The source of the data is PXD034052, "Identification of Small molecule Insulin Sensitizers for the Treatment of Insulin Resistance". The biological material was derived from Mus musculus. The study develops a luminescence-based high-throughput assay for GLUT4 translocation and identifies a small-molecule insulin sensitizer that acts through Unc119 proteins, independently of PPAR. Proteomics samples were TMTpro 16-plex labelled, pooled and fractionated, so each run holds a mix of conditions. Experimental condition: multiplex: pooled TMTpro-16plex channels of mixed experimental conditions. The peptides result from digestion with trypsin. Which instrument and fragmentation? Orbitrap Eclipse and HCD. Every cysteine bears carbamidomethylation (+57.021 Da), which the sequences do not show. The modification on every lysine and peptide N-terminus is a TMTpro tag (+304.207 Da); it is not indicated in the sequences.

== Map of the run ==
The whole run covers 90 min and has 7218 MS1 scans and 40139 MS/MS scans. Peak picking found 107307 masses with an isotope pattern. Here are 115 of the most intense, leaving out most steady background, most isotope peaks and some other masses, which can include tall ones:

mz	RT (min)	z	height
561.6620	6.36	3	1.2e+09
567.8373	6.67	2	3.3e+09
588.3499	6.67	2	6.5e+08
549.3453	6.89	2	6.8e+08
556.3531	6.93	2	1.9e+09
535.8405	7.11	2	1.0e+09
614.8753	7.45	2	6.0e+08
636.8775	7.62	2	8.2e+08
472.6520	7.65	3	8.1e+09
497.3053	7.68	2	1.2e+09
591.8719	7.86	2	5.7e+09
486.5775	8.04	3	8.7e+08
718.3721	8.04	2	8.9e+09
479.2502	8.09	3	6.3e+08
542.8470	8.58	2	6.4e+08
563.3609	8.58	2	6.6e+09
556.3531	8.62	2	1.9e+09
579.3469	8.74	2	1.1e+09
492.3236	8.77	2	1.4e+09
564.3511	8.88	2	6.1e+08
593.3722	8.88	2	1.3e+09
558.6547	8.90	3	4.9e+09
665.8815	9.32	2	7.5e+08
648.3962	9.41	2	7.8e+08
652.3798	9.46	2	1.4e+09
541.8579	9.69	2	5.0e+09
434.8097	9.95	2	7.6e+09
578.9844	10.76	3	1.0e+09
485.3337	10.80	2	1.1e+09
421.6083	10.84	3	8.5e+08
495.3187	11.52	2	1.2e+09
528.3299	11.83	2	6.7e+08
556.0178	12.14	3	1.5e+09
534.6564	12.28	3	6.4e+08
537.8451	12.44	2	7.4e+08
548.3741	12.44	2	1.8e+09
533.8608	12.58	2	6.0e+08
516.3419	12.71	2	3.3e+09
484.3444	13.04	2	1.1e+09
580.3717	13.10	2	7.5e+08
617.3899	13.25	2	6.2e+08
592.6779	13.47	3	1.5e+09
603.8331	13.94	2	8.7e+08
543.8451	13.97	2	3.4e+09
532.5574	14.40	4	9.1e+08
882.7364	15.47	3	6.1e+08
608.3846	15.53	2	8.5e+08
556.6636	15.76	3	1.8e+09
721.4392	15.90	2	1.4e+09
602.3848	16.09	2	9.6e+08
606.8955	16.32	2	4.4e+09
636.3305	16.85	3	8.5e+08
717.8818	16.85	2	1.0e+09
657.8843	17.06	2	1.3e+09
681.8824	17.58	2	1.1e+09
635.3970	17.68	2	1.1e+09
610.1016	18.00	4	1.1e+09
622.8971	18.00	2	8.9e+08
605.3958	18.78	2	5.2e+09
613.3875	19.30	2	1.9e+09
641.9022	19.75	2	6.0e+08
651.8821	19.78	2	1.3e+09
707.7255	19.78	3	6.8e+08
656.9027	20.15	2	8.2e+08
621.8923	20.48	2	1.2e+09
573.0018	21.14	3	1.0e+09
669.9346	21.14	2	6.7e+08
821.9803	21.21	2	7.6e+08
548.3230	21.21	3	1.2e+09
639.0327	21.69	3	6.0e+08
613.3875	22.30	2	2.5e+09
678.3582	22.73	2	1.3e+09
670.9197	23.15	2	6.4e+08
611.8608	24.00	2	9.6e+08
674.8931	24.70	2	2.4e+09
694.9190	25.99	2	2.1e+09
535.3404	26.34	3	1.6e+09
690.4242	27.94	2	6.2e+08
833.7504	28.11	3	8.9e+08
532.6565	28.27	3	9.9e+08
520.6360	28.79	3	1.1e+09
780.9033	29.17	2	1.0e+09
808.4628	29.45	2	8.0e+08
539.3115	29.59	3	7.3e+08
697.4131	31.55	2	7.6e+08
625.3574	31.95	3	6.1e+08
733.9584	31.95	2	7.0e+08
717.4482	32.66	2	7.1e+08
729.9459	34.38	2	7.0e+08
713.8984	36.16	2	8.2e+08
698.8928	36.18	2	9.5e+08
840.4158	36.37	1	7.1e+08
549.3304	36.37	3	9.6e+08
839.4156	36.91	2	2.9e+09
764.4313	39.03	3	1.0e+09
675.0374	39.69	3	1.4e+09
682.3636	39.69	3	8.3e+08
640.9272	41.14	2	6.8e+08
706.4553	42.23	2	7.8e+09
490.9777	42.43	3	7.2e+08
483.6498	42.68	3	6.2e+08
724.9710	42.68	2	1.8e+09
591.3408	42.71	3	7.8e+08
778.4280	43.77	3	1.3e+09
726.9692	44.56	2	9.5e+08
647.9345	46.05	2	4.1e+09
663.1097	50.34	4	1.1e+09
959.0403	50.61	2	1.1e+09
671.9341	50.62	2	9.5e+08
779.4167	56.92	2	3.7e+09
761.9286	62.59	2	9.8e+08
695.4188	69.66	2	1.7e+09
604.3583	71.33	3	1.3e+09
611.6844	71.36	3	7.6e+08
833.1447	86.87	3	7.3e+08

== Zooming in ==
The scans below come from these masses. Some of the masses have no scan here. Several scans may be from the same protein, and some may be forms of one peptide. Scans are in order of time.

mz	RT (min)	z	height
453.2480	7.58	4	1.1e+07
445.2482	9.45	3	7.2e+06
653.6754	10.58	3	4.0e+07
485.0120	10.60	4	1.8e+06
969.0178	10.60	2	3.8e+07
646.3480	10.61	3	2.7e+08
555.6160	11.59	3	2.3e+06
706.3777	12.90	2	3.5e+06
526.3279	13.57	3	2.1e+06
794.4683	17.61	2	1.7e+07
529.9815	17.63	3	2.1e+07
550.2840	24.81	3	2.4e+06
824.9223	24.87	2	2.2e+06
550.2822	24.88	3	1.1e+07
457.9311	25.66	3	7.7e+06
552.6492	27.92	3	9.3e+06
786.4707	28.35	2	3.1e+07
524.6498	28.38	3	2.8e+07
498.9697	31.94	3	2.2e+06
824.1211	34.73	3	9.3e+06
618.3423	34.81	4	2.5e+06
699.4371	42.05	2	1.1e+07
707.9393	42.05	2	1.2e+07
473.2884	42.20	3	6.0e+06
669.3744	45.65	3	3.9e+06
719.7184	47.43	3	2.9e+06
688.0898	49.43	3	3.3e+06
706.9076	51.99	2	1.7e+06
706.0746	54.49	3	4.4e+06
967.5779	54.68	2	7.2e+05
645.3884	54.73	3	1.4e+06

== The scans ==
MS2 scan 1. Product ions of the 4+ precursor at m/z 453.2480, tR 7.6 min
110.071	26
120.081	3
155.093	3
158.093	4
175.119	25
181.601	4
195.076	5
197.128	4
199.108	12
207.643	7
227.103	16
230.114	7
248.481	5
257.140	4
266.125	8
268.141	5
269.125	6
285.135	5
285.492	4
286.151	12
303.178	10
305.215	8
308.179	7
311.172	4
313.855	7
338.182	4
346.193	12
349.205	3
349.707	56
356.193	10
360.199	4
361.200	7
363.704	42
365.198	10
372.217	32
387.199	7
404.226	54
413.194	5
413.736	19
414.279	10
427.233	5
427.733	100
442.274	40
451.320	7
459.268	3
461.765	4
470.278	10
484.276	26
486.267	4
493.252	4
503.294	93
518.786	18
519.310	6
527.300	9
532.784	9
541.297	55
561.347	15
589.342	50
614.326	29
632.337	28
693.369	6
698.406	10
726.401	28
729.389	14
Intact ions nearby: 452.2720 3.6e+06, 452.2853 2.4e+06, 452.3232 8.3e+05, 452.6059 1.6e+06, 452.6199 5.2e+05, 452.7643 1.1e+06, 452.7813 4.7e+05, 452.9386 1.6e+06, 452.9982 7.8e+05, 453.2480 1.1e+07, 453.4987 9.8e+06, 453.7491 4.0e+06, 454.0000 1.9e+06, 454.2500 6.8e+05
Candidates, best first:
1) HFHQLNPEVTQR: 0.99
Fragment ions: 110.071 -> immonium H, 120.081 -> immonium F, 158.093 -> y1-NH3, 175.119 -> y1, 199.108 -> int. PE-CO, 227.103 -> int. PE, 230.114 -> int. TQ, 257.140 -> int. FH-CO, 266.125 -> int. HQ, 285.135 -> int. FH, 285.492 -> b4^3, 286.151 -> y2-NH3, 303.178 -> y2, 305.215 -> whole tag, 356.193 -> y6-H2O^2, 361.200 -> b6^3, 363.704 -> b3^2, 365.198 -> y6^2, 387.199 -> y3-NH3, 404.226 -> y3, 413.194 -> int. FHQ, 414.279 -> a1, 427.733 -> b4^2, 442.274 -> b1, 484.276 -> b5^2, 486.267 -> y4-NH3, 493.252 -> int. HQLN, 503.294 -> y4, 532.784 -> b6-NH3^2, 541.297 -> b6^2, 561.347 -> a2, 589.342 -> b2, 614.326 -> y5-H2O, 632.337 -> y5, 698.406 -> a3, 726.401 -> b3, 729.389 -> y6

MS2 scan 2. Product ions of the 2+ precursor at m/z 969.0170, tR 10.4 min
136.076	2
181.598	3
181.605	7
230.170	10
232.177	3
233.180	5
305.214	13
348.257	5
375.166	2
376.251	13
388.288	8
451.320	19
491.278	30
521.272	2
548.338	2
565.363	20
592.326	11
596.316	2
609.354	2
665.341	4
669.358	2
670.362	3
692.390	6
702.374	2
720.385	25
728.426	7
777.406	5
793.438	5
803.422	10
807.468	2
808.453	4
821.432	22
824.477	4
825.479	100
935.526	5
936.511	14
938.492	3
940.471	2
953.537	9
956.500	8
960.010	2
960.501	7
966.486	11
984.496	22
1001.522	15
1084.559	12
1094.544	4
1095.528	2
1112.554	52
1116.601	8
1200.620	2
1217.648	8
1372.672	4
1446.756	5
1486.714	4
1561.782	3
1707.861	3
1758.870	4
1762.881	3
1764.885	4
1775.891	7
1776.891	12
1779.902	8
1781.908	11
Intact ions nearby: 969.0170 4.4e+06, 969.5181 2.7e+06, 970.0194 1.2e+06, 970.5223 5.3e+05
Candidates, best first:
1) ADTQTYQPYNK: 0.99
Fragment ions: 136.076 -> immonium Y, 305.214 -> whole tag, 348.257 -> a1, 375.166 -> int. PYN, 376.251 -> b1, 451.320 -> y1, 491.278 -> b2, 548.338 -> y2-NH3, 565.363 -> y2, 592.326 -> b3, 692.390 -> a4, 702.374 -> b4-H2O, 720.385 -> b4, 728.426 -> y3, 793.438 -> a5, 803.422 -> b5-H2O, 807.468 -> y4-H2O, 808.453 -> y4-NH3, 821.432 -> b5, 825.479 -> y4, 936.511 -> y5-NH3, 953.537 -> y5, 956.500 -> a6, 960.010 -> parent-H2O^2, 960.501 -> parent-NH3^2, 966.486 -> b6-H2O, 984.496 -> b6, 1084.559 -> a7, 1094.544 -> b7-H2O, 1095.528 -> b7-NH3, 1112.554 -> b7, 1116.601 -> y6, 1200.620 -> y7-NH3, 1217.648 -> y7, 1372.672 -> b9, 1446.756 -> y9, 1486.714 -> b10, 1561.782 -> y10

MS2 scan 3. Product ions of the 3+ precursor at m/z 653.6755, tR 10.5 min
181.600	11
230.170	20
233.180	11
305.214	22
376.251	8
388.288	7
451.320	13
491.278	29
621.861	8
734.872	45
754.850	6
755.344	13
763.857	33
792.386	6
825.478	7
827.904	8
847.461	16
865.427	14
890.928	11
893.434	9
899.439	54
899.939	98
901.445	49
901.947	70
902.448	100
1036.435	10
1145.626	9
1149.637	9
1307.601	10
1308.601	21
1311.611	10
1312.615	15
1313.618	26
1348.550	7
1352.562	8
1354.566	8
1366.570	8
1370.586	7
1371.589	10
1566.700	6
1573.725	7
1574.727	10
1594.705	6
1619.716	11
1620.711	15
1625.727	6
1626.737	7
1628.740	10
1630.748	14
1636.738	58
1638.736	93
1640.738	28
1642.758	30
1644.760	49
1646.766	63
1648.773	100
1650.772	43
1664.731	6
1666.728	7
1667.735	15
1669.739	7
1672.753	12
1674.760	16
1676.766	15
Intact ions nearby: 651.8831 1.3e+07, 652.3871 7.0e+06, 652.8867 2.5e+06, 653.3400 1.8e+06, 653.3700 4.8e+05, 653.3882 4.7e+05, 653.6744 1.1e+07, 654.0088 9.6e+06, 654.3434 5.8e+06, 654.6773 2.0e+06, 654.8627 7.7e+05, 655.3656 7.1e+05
Candidates, best first: no confident match

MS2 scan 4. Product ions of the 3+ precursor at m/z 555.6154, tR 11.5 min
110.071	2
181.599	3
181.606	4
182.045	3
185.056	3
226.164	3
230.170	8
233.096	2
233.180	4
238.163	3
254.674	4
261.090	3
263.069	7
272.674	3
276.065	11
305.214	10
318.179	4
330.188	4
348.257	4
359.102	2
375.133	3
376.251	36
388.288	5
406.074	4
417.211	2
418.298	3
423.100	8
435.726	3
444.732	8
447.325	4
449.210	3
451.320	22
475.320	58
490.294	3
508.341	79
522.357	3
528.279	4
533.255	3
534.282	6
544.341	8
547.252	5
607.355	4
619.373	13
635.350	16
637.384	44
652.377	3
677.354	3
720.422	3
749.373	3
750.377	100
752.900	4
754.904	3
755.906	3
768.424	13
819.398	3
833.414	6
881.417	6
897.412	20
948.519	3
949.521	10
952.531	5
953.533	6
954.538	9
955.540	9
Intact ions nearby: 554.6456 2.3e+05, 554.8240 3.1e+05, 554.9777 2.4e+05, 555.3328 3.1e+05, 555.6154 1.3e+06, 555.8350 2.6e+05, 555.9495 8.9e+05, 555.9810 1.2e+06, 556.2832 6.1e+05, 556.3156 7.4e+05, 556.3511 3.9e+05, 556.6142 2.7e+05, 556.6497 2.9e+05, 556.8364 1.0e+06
Candidates, best first:
1) AVCDM(ox)MEGK: 0.99
Fragment ions: 226.164 -> y1^2, 233.096 -> int. ME-CO, 254.674 -> y2^2, 261.090 -> int. ME, 263.069 -> int. DM(ox), 276.065 -> int. CD, 305.214 -> whole tag, 348.257 -> a1, 375.133 -> int. VCD, 376.251 -> b1, 423.100 -> int. CDM(ox), 447.325 -> a2, 451.320 -> y1, 475.320 -> b2, 508.341 -> y2, 534.282 -> parent-CH4SO^3, 607.355 -> a3, 619.373 -> y3-H2O, 635.350 -> b3, 637.384 -> y3, 750.377 -> b4, 768.424 -> y4, 833.414 -> b5-CH4SO, 897.412 -> b5

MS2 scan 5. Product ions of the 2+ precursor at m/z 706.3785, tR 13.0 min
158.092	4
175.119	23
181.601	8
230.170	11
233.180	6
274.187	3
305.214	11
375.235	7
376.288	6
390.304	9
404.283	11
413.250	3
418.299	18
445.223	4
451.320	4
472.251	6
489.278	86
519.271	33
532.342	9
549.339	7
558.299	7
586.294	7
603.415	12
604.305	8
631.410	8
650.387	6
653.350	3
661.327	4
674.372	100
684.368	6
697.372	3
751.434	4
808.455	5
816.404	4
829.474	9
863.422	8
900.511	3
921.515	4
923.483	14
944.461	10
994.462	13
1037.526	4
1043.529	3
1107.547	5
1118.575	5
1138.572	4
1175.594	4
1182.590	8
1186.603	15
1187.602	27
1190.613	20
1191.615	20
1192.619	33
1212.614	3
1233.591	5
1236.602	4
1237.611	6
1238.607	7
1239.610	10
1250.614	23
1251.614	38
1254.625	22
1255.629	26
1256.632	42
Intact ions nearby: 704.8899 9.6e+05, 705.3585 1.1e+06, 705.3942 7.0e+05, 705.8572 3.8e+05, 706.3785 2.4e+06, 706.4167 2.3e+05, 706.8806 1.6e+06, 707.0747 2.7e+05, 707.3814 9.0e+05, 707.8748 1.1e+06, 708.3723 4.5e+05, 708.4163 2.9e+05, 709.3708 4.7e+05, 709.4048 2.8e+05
Candidates, best first:
1) LMTTGN(deam)NTVR: 0.99
Fragment ions: 158.092 -> y1-NH3, 175.119 -> y1, 274.187 -> y2, 305.214 -> whole tag, 375.235 -> y3, 390.304 -> a1, 418.299 -> b1, 472.251 -> y4-NH3, 489.278 -> y4, 549.339 -> b2, 586.294 -> y5-H2O, 604.305 -> y5, 650.387 -> b3, 661.327 -> y6, 697.372 -> parent-H2O^2, 751.434 -> b4, 808.455 -> b5, 863.422 -> y8, 923.483 -> b6, 994.462 -> y9, 1037.526 -> b7, 1138.572 -> b8

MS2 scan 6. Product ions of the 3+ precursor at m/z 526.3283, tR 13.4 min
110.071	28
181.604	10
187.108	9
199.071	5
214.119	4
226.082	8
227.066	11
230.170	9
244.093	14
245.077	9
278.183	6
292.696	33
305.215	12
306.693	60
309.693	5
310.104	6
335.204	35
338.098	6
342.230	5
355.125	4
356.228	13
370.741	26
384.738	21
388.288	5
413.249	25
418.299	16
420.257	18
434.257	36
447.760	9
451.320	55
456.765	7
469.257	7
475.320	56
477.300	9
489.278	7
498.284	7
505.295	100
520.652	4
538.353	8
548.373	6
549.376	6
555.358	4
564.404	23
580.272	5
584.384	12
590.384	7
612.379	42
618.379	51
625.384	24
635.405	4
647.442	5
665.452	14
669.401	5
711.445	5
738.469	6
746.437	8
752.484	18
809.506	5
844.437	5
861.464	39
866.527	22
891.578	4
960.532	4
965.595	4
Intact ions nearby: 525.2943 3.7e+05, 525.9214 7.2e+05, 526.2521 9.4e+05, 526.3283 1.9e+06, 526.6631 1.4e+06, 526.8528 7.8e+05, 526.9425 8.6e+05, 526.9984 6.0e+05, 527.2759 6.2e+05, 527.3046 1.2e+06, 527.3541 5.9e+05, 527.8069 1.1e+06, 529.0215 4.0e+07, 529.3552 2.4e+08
Candidates, best first:
1) LHRQERK picked at isotope +2: 0.45
2) LHRQ(deam)ERK picked at isotope +1: 0.15
The 1 Da shift has two readings: isotope or deamidation.
Fragment ions for the first candidate: 110.071 -> immonium H, 278.183 -> b2^2, 305.215 -> whole tag, 418.299 -> b1, 451.320 -> y1, 555.358 -> b2

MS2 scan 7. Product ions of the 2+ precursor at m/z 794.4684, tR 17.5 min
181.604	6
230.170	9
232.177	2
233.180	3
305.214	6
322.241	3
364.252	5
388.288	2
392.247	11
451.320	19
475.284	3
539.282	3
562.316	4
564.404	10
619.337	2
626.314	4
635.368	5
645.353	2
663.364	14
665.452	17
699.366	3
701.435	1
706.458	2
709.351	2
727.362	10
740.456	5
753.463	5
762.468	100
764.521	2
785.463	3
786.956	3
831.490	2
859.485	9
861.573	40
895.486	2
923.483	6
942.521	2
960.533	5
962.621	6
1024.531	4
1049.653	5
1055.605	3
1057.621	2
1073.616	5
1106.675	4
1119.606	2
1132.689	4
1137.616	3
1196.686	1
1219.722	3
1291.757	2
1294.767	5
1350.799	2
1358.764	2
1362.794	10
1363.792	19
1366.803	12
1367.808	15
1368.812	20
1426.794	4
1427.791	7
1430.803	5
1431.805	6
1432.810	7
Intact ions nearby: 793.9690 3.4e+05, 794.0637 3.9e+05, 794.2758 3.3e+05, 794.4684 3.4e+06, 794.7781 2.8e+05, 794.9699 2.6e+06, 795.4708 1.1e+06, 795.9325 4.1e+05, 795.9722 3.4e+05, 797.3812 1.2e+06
Candidates, best first:
1) SM(ox)STPVTLK: 0.99
Fragment ions: 305.214 -> whole tag, 364.252 -> a1, 392.247 -> b1, 451.320 -> y1, 475.284 -> b2-CH4SO, 539.282 -> b2, 562.316 -> b3-CH4SO, 564.404 -> y2, 626.314 -> b3, 663.364 -> b4-CH4SO, 665.452 -> y3, 699.366 -> a4, 709.351 -> b4-H2O, 727.362 -> b4, 762.468 -> parent-CH4SO^2, 764.521 -> y4, 785.463 -> parent-H2O^2, 859.485 -> b6-CH4SO, 861.573 -> y5, 895.486 -> a6, 923.483 -> b6, 960.533 -> b7-CH4SO, 962.621 -> y6, 1024.531 -> b7, 1049.653 -> y7, 1073.616 -> b8-CH4SO, 1119.606 -> b8-H2O, 1132.689 -> y8-CH4SO, 1137.616 -> b8, 1196.686 -> y8

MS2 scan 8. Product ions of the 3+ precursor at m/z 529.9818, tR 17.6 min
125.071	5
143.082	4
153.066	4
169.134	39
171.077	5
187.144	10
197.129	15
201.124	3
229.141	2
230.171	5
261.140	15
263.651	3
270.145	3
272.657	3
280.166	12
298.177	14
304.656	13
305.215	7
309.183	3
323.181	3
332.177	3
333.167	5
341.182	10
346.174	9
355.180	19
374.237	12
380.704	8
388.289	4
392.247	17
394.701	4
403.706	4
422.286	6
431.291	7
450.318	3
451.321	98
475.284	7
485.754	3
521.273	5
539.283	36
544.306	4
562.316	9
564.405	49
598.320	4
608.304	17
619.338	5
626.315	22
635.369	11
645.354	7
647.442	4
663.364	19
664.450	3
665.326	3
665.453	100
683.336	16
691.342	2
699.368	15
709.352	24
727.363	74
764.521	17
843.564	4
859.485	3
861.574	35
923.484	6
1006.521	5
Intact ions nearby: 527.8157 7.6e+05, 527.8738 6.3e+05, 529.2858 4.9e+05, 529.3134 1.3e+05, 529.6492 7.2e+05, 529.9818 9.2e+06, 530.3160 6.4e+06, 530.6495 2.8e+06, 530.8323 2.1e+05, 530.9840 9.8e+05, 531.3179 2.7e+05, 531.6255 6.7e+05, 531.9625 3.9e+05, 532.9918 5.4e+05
Same neutral mass as scan 7, at another charge and at about the same time. The peaks in common include scan 7's b3, b4, b6, y1, y2, y3, y4 and y5.
Candidates, best first:
1) SM(ox)STPVTLK: 0.99
Fragment ions: 169.134 -> int. PV-CO, 197.129 -> int. PV, 201.124 -> int. VT, 280.166 -> int. TPV-H2O, 298.177 -> int. TPV, 305.215 -> whole tag, 392.247 -> b1, 422.286 -> y5-H2O^2, 431.291 -> y5^2, 451.321 -> y1, 475.284 -> b2-CH4SO, 521.273 -> b2-H2O, 539.283 -> b2, 562.316 -> b3-CH4SO, 564.405 -> y2, 598.320 -> a3, 608.304 -> b3-H2O, 626.315 -> b3, 647.442 -> y3-H2O, 663.364 -> b4-CH4SO, 665.453 -> y3, 699.368 -> a4, 709.352 -> b4-H2O, 727.363 -> b4, 764.521 -> y4, 843.564 -> y5-H2O, 859.485 -> b6-CH4SO, 861.574 -> y5, 923.484 -> b6, 1006.521 -> b7-H2O

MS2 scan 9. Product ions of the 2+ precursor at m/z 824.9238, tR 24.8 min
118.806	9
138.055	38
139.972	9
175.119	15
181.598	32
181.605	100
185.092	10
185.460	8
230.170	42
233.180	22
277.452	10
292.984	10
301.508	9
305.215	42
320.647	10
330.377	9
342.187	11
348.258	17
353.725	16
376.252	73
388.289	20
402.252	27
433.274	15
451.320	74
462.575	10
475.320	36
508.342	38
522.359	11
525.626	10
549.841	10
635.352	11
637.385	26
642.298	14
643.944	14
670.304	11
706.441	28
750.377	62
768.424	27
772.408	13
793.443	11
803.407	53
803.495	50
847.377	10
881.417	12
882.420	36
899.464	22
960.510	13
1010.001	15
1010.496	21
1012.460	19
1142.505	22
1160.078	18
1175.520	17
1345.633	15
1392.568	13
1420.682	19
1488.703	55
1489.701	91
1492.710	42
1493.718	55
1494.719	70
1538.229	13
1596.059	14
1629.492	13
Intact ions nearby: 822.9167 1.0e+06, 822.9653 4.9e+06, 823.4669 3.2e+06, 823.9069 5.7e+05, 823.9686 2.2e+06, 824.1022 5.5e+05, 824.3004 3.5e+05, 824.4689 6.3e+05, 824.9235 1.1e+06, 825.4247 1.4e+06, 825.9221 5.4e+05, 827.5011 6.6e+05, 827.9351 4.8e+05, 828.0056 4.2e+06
Against scan 4, the neutral mass is about 15.99 Da lighter. Recurring here: scan 4's b1, b2, b3, b4, y1, y2, y3 and y4. Shifted by that mass: scan 4's b5 to 881.417.
Candidates, best first:
1) AVCDMMEGK: 0.99
Fragment ions: 305.215 -> whole tag, 348.258 -> a1, 376.252 -> b1, 451.320 -> y1, 475.320 -> b2, 508.342 -> y2, 635.352 -> b3, 637.385 -> y3, 750.377 -> b4, 768.424 -> y4, 881.417 -> b5, 899.464 -> y5, 1012.460 -> b6

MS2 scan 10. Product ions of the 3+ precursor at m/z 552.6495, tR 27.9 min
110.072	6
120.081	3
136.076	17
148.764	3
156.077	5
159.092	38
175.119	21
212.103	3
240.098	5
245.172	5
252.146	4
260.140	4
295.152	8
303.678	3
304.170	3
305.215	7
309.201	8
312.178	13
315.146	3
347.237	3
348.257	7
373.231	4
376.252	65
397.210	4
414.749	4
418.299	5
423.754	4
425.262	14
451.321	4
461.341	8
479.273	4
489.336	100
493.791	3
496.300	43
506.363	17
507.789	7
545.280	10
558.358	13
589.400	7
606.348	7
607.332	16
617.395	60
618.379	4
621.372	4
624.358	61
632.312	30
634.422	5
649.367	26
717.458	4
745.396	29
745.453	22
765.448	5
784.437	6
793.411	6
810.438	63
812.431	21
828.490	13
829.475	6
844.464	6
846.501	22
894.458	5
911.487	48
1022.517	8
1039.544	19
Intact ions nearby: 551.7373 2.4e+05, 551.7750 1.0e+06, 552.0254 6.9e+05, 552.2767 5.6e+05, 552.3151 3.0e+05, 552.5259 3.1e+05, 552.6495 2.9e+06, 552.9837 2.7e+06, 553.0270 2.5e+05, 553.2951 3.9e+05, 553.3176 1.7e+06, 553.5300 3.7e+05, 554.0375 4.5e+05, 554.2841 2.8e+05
Candidates, best first:
1) ALQQTWQALHR: 0.99
Fragment ions: 110.072 -> immonium H, 159.092 -> immonium W, 175.119 -> y1, 295.152 -> y2-NH3, 304.170 -> y5-NH3^2, 305.215 -> whole tag, 312.178 -> y2, 315.146 -> int. WQ, 348.257 -> a1, 376.252 -> b1, 397.210 -> y6-NH3^2, 425.262 -> y3, 461.341 -> a2, 479.273 -> y4-NH3, 489.336 -> b2, 496.300 -> y4, 589.400 -> a3, 607.332 -> y5-NH3, 617.395 -> b3, 624.358 -> y5, 717.458 -> a4, 745.453 -> b4, 793.411 -> y6-NH3, 810.438 -> y6, 828.490 -> b5-H2O, 829.475 -> b5-NH3, 846.501 -> b5, 894.458 -> y7-NH3, 911.487 -> y7, 1022.517 -> y8-NH3, 1039.544 -> y8

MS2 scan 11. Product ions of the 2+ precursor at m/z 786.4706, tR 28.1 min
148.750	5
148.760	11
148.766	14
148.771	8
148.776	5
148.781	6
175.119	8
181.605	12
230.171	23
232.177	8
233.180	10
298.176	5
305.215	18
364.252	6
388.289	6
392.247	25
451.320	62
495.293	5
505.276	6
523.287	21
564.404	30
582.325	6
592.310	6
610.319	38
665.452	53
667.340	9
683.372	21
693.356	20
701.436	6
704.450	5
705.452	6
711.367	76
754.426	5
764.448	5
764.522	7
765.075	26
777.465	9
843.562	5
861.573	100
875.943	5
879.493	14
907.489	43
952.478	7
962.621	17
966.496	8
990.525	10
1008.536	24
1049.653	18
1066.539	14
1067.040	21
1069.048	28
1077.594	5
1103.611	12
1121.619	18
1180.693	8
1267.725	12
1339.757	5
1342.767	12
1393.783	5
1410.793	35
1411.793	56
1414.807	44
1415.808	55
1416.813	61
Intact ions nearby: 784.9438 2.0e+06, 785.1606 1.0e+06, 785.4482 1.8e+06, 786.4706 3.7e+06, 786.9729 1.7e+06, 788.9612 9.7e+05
Relative to scan 7, the neutral mass is about 16.00 Da lighter. Recurring here: scan 7's b1, y1, y2, y3, y4, y5, y6 and y7. Shifted by that mass: scan 7's b2 to 523.287, b3 to 610.319, b4 to 711.367, b6 to 907.489, b7 to 1008.536.
Candidates, best first:
1) SMSTPVTLK: 0.99
Fragment ions: 298.176 -> int. TPV, 305.215 -> whole tag, 364.252 -> a1, 392.247 -> b1, 451.320 -> y1, 495.293 -> a2, 505.276 -> b2-H2O, 523.287 -> b2, 564.404 -> y2, 582.325 -> a3, 592.310 -> b3-H2O, 610.319 -> b3, 665.452 -> y3, 683.372 -> a4, 693.356 -> b4-H2O, 711.367 -> b4, 764.522 -> y4, 777.465 -> parent-H2O^2, 843.562 -> y5-H2O, 861.573 -> y5, 879.493 -> a6, 907.489 -> b6, 962.621 -> y6, 990.525 -> b7-H2O, 1008.536 -> b7, 1049.653 -> y7, 1103.611 -> b8-H2O, 1121.619 -> b8, 1180.693 -> y8

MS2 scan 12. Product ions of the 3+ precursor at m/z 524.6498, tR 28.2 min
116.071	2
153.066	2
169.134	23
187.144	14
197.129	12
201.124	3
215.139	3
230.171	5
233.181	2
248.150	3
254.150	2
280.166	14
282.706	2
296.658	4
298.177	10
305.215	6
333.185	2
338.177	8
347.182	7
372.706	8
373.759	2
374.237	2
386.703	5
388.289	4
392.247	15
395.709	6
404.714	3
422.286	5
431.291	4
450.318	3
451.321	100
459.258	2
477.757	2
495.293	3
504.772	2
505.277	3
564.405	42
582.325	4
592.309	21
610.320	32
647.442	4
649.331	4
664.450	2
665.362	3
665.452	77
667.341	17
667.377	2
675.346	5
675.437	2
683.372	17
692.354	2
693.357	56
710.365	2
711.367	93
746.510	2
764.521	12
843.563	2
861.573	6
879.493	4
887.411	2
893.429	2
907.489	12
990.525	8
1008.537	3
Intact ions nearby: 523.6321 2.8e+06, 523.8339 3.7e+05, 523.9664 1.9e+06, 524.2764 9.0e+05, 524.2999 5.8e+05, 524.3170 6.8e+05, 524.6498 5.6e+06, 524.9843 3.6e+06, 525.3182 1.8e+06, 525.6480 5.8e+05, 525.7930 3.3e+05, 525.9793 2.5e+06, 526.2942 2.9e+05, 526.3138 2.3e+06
Same neutral mass as scan 11, in a different charge state and at about the same time. Recurring here: that scan's b4, b6, b7, y1, y2, y3, y4 and y5.
Candidates, best first:
1) SMSTPVTLK: 0.99
Fragment ions: 169.134 -> int. PV-CO, 187.144 -> int. TL-CO, 197.129 -> int. PV, 201.124 -> int. VT, 215.139 -> int. TL, 280.166 -> int. TPV-H2O, 282.706 -> y2^2, 298.177 -> int. TPV, 305.215 -> whole tag, 373.759 -> y4-H2O^2, 392.247 -> b1, 422.286 -> y5-H2O^2, 431.291 -> y5^2, 451.321 -> y1, 495.293 -> a2, 505.277 -> b2-H2O, 564.405 -> y2, 582.325 -> a3, 592.309 -> b3-H2O, 610.320 -> b3, 647.442 -> y3-H2O, 665.452 -> y3, 683.372 -> a4, 693.357 -> b4-H2O, 711.367 -> b4, 746.510 -> y4-H2O, 764.521 -> y4, 843.563 -> y5-H2O, 861.573 -> y5, 879.493 -> a6, 907.489 -> b6, 990.525 -> b7-H2O, 1008.537 -> b7

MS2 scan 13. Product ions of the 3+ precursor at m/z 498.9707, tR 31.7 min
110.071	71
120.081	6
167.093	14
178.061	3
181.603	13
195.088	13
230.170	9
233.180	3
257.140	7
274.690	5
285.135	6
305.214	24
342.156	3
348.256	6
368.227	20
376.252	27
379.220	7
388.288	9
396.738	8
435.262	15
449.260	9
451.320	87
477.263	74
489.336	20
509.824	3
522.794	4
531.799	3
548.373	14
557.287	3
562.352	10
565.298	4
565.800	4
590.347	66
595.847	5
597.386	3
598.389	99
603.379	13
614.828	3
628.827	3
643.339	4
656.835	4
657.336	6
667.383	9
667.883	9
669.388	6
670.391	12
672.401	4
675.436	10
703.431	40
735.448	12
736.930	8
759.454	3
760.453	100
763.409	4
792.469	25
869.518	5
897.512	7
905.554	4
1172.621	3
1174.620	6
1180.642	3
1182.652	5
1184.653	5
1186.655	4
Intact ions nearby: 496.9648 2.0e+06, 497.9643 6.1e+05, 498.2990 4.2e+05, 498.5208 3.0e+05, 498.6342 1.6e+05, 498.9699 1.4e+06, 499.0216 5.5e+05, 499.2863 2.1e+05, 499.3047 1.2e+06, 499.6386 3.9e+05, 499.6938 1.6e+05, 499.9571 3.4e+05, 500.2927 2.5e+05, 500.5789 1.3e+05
Candidates, best first:
1) GDLLGHFK: 0.99
Fragment ions: 110.071 -> immonium H, 120.081 -> immonium F, 167.093 -> int. GH-CO, 195.088 -> int. GH, 257.140 -> int. HF-CO, 285.135 -> int. HF, 305.214 -> whole tag, 342.156 -> int. GHF, 368.227 -> y3^2, 396.738 -> y4^2, 449.260 -> b6^2, 451.320 -> y1, 477.263 -> b2, 509.824 -> y6^2, 522.794 -> b7^2, 562.352 -> a3, 590.347 -> b3, 598.389 -> y2, 675.436 -> a4, 703.431 -> b4, 735.448 -> y3, 760.453 -> b5, 792.469 -> y4, 869.518 -> a6, 897.512 -> b6, 905.554 -> y5

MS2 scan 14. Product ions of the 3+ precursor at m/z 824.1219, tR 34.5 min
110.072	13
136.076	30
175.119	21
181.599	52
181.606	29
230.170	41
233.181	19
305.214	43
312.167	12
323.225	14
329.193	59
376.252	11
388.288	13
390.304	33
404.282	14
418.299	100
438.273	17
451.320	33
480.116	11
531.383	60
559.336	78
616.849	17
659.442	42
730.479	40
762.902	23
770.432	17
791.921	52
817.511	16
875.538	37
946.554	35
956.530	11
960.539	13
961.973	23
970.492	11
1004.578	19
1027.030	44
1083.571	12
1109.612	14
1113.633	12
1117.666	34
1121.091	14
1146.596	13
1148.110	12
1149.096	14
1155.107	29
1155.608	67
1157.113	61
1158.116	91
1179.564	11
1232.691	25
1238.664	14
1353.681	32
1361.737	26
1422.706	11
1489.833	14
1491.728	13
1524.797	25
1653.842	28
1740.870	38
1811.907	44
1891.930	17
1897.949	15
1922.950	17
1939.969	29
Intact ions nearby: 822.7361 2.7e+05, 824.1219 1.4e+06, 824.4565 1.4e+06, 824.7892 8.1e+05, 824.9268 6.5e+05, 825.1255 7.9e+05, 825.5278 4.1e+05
Candidates, best first:
1) ILQASEYEDLENKPGR: 0.99
Fragment ions: 136.076 -> immonium Y, 175.119 -> y1, 305.214 -> whole tag, 312.167 -> y3-NH3, 329.193 -> y3, 390.304 -> a1, 418.299 -> b1, 438.273 -> y5^2, 531.383 -> b2, 559.336 -> y7^2, 616.849 -> y8^2, 659.442 -> b3, 730.479 -> b4, 762.902 -> y10^2, 817.511 -> b5, 875.538 -> y5, 946.554 -> b6, 961.973 -> y14-NH3^2, 970.492 -> y14^2, 1004.578 -> y6, 1027.030 -> y15^2, 1109.612 -> b7, 1117.666 -> y7, 1232.691 -> y8, 1238.664 -> b8, 1353.681 -> b9, 1361.737 -> y9, 1524.797 -> y10, 1653.842 -> y11, 1740.870 -> y12, 1811.907 -> y13, 1922.950 -> y14-NH3, 1939.969 -> y14

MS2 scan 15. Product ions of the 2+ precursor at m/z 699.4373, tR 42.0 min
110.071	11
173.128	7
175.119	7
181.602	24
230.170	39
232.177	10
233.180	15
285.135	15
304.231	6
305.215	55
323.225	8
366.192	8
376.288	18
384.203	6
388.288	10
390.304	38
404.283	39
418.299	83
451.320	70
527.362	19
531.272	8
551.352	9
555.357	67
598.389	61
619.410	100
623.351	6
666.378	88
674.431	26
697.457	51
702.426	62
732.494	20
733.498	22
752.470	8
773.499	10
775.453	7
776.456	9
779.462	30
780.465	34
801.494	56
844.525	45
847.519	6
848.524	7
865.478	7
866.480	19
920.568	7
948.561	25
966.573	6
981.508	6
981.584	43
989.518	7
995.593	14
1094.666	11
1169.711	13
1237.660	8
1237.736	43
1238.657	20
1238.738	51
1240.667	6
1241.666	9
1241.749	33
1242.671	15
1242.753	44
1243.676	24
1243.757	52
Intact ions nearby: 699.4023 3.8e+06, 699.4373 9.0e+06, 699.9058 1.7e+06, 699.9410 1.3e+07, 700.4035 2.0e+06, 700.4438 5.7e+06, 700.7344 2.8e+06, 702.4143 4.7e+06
Candidates, best first:
1) VFDIPAK: 0.95
Fragment ions: 305.215 -> whole tag, 376.288 -> a1, 404.283 -> b1, 451.320 -> y1, 551.352 -> b2, 619.410 -> y3, 666.378 -> b3, 732.494 -> y4, 779.462 -> b4, 847.519 -> y5

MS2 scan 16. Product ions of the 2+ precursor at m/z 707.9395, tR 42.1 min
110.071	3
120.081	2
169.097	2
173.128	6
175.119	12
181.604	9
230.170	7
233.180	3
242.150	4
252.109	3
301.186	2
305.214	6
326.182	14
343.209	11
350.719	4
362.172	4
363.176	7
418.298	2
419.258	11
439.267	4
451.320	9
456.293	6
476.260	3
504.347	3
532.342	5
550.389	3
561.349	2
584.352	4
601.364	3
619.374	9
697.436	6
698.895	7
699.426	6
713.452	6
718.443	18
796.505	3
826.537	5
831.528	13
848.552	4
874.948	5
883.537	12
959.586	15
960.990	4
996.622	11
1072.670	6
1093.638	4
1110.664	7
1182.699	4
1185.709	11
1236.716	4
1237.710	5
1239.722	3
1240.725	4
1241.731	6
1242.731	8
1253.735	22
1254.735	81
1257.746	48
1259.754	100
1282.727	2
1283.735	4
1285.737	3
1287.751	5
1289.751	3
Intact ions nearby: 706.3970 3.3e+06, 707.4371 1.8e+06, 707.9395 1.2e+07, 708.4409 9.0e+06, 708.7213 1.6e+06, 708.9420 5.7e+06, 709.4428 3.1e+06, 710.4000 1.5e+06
Candidates, best first:
1) NLSVLQLPAR: 0.99
Fragment ions: 175.119 -> y1, 305.214 -> whole tag, 326.182 -> y3-NH3, 343.209 -> y3, 419.258 -> b1, 439.267 -> y4-NH3, 456.293 -> y4, 504.347 -> a2, 532.342 -> b2, 584.352 -> y5, 601.364 -> b3-H2O, 619.374 -> b3, 697.436 -> y6, 699.426 -> parent-NH3^2, 718.443 -> b4, 796.505 -> y7, 831.528 -> b5, 883.537 -> y8, 959.586 -> b6, 996.622 -> y9, 1072.670 -> b7

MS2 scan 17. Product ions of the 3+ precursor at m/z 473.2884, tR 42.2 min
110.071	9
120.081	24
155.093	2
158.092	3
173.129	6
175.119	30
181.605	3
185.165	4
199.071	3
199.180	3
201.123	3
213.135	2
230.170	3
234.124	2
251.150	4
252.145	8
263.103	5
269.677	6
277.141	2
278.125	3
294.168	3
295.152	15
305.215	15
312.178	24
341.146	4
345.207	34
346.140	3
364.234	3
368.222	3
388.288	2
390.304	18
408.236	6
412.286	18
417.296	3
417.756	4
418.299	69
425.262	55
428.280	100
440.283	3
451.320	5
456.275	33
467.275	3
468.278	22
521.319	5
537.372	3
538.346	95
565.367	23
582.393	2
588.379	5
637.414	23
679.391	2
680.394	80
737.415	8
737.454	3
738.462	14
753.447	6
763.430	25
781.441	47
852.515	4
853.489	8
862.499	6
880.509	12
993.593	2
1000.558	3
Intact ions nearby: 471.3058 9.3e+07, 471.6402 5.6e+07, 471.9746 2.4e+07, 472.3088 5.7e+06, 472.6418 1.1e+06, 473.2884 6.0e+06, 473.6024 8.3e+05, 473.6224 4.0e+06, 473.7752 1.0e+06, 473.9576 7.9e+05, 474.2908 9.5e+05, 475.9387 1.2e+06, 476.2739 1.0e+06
Candidates, best first:
1) IFDTVIIHR: 0.99
Fragment ions: 110.071 -> immonium H, 120.081 -> immonium F, 158.092 -> y1-NH3, 173.129 -> int. TV-CO, 175.119 -> y1, 201.123 -> int. TV, 213.135 -> y3^2, 251.150 -> int. IH, 263.103 -> int. FD, 269.677 -> y4^2, 294.168 -> y2-H2O, 295.152 -> y2-NH3, 305.215 -> whole tag, 312.178 -> y2, 364.234 -> int. IIH, 390.304 -> a1, 408.236 -> y3-NH3, 418.299 -> b1, 425.262 -> y3, 521.319 -> y4-NH3, 537.372 -> a2, 538.346 -> y4, 565.367 -> b2, 637.414 -> y5, 680.394 -> b3, 738.462 -> y6, 753.447 -> a4, 763.430 -> b4-H2O, 781.441 -> b4, 852.515 -> a5, 853.489 -> y7, 862.499 -> b5-H2O, 880.509 -> b5, 993.593 -> b6, 1000.558 -> y8

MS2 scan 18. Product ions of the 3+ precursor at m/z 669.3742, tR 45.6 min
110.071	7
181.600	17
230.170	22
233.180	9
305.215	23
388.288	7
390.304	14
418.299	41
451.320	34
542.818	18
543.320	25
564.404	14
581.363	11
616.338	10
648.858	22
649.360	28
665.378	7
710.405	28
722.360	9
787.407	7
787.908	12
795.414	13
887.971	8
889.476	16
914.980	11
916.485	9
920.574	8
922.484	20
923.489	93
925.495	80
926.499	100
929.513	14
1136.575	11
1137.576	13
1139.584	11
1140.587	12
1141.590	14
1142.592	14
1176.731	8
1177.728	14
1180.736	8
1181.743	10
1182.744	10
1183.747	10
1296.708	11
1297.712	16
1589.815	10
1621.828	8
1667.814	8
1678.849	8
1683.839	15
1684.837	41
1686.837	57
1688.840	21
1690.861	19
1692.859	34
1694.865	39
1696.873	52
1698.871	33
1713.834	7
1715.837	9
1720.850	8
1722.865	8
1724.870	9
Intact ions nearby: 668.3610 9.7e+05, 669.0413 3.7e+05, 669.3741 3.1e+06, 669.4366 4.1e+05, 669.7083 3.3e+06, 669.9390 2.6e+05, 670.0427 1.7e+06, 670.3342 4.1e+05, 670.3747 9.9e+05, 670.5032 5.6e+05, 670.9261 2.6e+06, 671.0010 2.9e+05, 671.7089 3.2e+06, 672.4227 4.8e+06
Candidates, best first:
1) LYEPDQLQELK, carrying a sodium ion in place of a proton (+21.982 Da) at an undetermined site: 0.90
Fragment ions: 305.215 -> whole tag, 390.304 -> a1, 418.299 -> b1, 451.320 -> y1, 542.818 -> y6^2, 564.404 -> y2, 581.363 -> b2, 648.858 -> y8^2, 649.360 -> y8^2 M+1, 710.405 -> b3, 922.484 -> b5, 1296.708 -> y8, 1297.712 -> y8 M+1

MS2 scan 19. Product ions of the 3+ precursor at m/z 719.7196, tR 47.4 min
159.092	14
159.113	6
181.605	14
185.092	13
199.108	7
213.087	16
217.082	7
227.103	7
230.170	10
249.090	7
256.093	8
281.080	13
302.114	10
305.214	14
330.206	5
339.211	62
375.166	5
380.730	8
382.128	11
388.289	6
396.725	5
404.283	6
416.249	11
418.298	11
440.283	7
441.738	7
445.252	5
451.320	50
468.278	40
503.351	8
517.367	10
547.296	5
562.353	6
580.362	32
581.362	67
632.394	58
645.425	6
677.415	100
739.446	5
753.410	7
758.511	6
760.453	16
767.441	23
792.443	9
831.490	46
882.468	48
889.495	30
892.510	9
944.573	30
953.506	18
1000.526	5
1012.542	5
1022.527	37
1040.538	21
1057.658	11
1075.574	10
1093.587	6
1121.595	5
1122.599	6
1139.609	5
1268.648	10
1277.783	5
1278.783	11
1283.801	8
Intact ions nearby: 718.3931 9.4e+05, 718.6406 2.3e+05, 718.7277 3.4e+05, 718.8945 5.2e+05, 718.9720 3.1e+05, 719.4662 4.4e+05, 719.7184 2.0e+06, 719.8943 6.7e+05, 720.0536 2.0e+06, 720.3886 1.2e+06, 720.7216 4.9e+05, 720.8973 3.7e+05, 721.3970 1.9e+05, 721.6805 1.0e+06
Candidates, best first:
1) YLWDASVEPDPEK: 0.99
Fragment ions: 159.092 -> immonium W, 185.092 -> int. PD-CO, 199.108 -> int. EP-CO, 213.087 -> int. PD, 227.103 -> int. EP, 302.114 -> int. WD, 305.214 -> whole tag, 330.206 -> y3-H2O^2, 339.211 -> y3^2, 396.725 -> y4^2, 440.283 -> a1, 445.252 -> y5^2, 451.320 -> y1, 468.278 -> b1, 562.353 -> y2-H2O, 580.362 -> y2, 581.362 -> b2, 677.415 -> y3, 739.446 -> a3, 767.441 -> b3, 792.443 -> y4, 882.468 -> b4, 889.495 -> y5, 953.506 -> b5, 1000.526 -> y6-H2O, 1012.542 -> a6, 1022.527 -> b6-H2O, 1040.538 -> b6, 1121.595 -> b7-H2O, 1122.599 -> b7-H2O M+1, 1139.609 -> b7, 1268.648 -> b8

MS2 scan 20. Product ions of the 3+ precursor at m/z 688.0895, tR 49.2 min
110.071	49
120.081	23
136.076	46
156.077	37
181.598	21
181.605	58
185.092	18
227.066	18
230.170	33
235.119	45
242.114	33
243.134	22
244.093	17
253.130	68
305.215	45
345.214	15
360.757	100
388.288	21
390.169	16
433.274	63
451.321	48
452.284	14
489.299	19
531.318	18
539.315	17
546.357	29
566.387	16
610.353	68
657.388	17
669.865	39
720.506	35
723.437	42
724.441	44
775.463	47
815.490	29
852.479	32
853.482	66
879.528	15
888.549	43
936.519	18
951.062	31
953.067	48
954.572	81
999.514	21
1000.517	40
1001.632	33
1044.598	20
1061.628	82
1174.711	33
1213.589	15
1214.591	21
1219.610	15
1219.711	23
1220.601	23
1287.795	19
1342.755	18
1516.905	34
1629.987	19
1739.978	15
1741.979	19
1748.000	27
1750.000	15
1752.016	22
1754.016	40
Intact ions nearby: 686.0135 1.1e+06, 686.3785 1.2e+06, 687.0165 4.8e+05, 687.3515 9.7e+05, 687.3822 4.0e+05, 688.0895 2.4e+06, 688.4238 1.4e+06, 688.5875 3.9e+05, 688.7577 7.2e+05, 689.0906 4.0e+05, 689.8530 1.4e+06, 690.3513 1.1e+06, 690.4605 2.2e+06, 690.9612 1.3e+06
Candidates, best first:
1) QITQLLPEDLRK: 0.99
Fragment ions: 305.215 -> whole tag, 360.757 -> y3^2, 433.274 -> b1, 451.321 -> y1, 452.284 -> int. QLLP, 531.318 -> y6^2, 546.357 -> b2, 720.506 -> y3, 775.463 -> b4, 815.490 -> y11^2, 888.549 -> b5, 1001.632 -> b6, 1044.598 -> y6-NH3, 1061.628 -> y6, 1174.711 -> y7, 1287.795 -> y8, 1342.755 -> b9, 1516.905 -> y10, 1629.987 -> y11

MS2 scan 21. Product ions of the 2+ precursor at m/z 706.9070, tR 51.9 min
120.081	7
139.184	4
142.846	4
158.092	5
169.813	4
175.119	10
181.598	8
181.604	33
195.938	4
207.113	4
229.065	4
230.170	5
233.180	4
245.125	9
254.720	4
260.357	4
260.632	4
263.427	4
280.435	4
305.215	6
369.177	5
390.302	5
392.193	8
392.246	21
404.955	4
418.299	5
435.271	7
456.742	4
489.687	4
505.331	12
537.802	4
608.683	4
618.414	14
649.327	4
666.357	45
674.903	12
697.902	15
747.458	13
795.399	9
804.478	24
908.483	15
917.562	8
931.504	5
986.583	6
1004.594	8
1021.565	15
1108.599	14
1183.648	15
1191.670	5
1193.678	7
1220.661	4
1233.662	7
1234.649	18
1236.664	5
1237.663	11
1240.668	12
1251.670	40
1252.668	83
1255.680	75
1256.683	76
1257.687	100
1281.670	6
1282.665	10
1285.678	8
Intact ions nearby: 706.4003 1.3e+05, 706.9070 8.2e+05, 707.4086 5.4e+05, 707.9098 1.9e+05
Candidates, best first:
1) SILEGLSFSR: 0.99
Fragment ions: 120.081 -> immonium F, 158.092 -> y1-NH3, 175.119 -> y1, 245.125 -> y2-NH3, 305.215 -> whole tag, 392.193 -> y3-NH3, 392.246 -> b1, 505.331 -> b2, 618.414 -> b3, 649.327 -> y6-NH3, 666.357 -> y6, 697.902 -> parent-H2O^2, 747.458 -> b4, 795.399 -> y7, 804.478 -> b5, 908.483 -> y8, 917.562 -> b6, 986.583 -> b7-H2O, 1004.594 -> b7, 1021.565 -> y9

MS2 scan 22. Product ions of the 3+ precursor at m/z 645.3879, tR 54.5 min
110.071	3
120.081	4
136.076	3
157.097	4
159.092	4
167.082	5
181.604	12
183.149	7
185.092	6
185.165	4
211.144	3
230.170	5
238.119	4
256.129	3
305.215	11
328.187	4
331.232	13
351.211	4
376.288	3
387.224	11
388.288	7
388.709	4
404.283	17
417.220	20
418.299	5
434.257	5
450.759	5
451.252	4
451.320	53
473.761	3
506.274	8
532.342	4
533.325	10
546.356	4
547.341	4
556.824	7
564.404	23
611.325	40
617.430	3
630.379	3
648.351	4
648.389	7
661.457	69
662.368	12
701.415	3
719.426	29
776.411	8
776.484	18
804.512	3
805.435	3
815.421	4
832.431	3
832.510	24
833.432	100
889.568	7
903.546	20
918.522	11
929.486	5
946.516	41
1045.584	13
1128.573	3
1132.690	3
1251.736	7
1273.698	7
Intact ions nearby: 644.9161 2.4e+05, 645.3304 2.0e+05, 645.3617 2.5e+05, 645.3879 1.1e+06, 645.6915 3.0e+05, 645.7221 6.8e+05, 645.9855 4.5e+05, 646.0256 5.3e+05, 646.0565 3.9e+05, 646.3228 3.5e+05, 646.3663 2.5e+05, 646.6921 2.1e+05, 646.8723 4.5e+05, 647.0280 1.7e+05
Candidates, best first:
1) VEENGIVLDPLK: 0.99
Fragment ions: 183.149 -> int. PL-CO, 211.144 -> int. PL, 305.215 -> whole tag, 328.187 -> int. VLD, 331.232 -> y3^2, 376.288 -> a1, 404.283 -> b1, 451.320 -> y1, 533.325 -> b2, 564.404 -> y2, 661.457 -> y3, 662.368 -> b3, 701.415 -> y10^2, 776.411 -> b4, 776.484 -> y4, 805.435 -> a5, 815.421 -> b5-H2O, 833.432 -> b5, 889.568 -> y5, 918.522 -> a6, 929.486 -> b6-NH3, 946.516 -> b6, 1045.584 -> b7, 1273.698 -> b9

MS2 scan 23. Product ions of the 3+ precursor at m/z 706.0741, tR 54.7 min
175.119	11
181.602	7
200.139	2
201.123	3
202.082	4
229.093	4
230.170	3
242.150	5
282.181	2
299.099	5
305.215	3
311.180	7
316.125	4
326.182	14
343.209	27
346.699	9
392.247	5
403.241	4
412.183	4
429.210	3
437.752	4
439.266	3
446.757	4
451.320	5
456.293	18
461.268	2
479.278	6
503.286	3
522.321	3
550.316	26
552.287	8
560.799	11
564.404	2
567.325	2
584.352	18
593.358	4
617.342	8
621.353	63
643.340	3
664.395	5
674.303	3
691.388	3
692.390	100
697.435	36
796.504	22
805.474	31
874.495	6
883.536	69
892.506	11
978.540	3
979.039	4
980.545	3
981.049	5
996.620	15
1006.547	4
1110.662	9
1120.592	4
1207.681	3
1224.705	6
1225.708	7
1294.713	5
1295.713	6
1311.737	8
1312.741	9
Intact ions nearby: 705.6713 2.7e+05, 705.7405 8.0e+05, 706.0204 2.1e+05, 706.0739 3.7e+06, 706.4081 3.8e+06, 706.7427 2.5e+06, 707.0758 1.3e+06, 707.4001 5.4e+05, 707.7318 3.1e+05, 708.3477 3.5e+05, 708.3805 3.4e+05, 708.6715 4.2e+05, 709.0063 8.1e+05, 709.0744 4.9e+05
Compared with scan 16, this peptide measures about 701.34 Da heavier. The peaks in common include that scan's y1, y3, y4, y5, y6, y7, y8 and y9. Shifted by that mass: scan 16's b1 to 1120.592 (b9 here).
Candidates, best first:
1) SSAAALSNNLSVLQLPAR: 0.99
Fragment ions: 175.119 -> y1, 201.123 -> int. LS, 202.082 -> int. SN, 229.093 -> int. NN, 242.150 -> int. LQ, 282.181 -> int. LPA, 305.215 -> whole tag, 316.125 -> int. SNN, 326.182 -> y3-NH3, 343.209 -> y3, 392.247 -> b1, 429.210 -> int. LSNN, 439.266 -> y4-NH3, 456.293 -> y4, 461.268 -> b2-H2O, 479.278 -> b2, 522.321 -> a3, 550.316 -> b3, 567.325 -> y5-NH3, 584.352 -> y5, 593.358 -> a4, 621.353 -> b4, 664.395 -> a5, 692.390 -> b5, 697.435 -> y6, 796.504 -> y7, 805.474 -> b6, 874.495 -> b7-H2O, 883.536 -> y8, 892.506 -> b7, 996.620 -> y9, 1006.547 -> b8, 1110.662 -> y10, 1120.592 -> b9, 1207.681 -> y11-NH3, 1224.705 -> y11, 1225.708 -> y11 M+1, 1294.713 -> y12-NH3, 1295.713 -> y12-NH3 M+1, 1311.737 -> y12, 1312.741 -> y12 M+1

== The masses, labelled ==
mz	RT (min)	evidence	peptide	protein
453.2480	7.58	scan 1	HFHQLNPEVTQR	Pmf1
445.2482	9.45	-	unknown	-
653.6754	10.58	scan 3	unknown	-
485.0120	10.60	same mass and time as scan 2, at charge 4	ADTQTYQPYNK	Erh
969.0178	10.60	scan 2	ADTQTYQPYNK	Erh
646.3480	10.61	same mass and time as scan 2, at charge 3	ADTQTYQPYNK	Erh
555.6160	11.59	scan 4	AVCDM(ox)MEGK	Ube2z
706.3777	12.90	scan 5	LMTTGN(deam)NTVR	Ube2z
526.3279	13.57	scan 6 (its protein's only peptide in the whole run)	LHRQERK picked at isotope +2 (only a guess)	Nol10, if the peptide is right (rests on one peptide)
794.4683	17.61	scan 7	SM(ox)STPVTLK	Acot9 (or a close relative)
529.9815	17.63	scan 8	SM(ox)STPVTLK	Acot9 (or a close relative)
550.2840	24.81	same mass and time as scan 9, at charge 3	AVCDMMEGK	Ube2z
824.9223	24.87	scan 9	AVCDMMEGK	Ube2z
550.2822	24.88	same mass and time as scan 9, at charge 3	AVCDMMEGK	Ube2z
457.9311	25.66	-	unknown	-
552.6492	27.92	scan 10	ALQQTWQALHR	Pmf1
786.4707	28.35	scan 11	SMSTPVTLK	Acot9 (or a close relative)
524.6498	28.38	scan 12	SMSTPVTLK	Acot9 (or a close relative)
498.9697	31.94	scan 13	GDLLGHFK	Cln5
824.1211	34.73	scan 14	ILQASEYEDLENKPGR	Hddc2
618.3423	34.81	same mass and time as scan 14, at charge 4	ILQASEYEDLENKPGR	Hddc2
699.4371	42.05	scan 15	VFDIPAK	Wdr54
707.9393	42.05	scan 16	NLSVLQLPAR	Wdr54
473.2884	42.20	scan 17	IFDTVIIHR	Cln5
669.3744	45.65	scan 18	LYEPDQLQELK with a sodium ion in place of a proton (+21.982 Da) (unlocalised)	FAM120A (or a close relative)
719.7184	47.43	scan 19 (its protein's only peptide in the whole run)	YLWDASVEPDPEK	Ndufb7 (rests on one peptide)
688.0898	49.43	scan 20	QITQLLPEDLRK	Hddc2
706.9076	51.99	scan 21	SILEGLSFSR	FAM120A
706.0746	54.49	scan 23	SSAAALSNNLSVLQLPAR	Wdr54
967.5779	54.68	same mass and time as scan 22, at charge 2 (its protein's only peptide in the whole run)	VEENGIVLDPLK	Cert1 (rests on one peptide)
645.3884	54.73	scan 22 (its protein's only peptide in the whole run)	VEENGIVLDPLK	Cert1 (rests on one peptide)

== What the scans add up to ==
- Scans 1 and 10: 2 peptides of Polyamine-modulated factor 1 (Pmf1, Q9CPV5). These scans cover residues 61-72 and 179-189 of its 202 residues.
- Scans 4, 5 and 9: 2 peptides of Ubiquitin-conjugating enzyme E2 Z (Ube2z, Q3UE37). These scans cover residues 169-178 and 254-262 of its 356 residues.
- Scans 13 and 17: 2 peptides of Bis(monoacylglycero)phosphate synthase CLN5 (Cln5, Q3UMW8). These scans cover residues 90-97 and 294-302 of its 341 residues.
- Scans 14 and 20: 2 peptides of 5'-deoxynucleotidase HDDC2 (Hddc2, Q3SXD3). These scans cover residues 103-114 and 143-158 of its 199 residues.
- Scans 15, 16 and 23: 3 peptides of WD repeat-containing protein 54 (Wdr54, Q9R0D8). These scans cover residues 12-29 and 144-150 of its 334 residues.
- Scans 18 and 21: 2 peptides of Constitutive coactivator of PPAR-gamma-like protein 1 (FAM120A, Q6A0A9). These scans cover residues 746-756 and 839-848 of its 1112 residues. 1 of the peptides could also come from a close relative.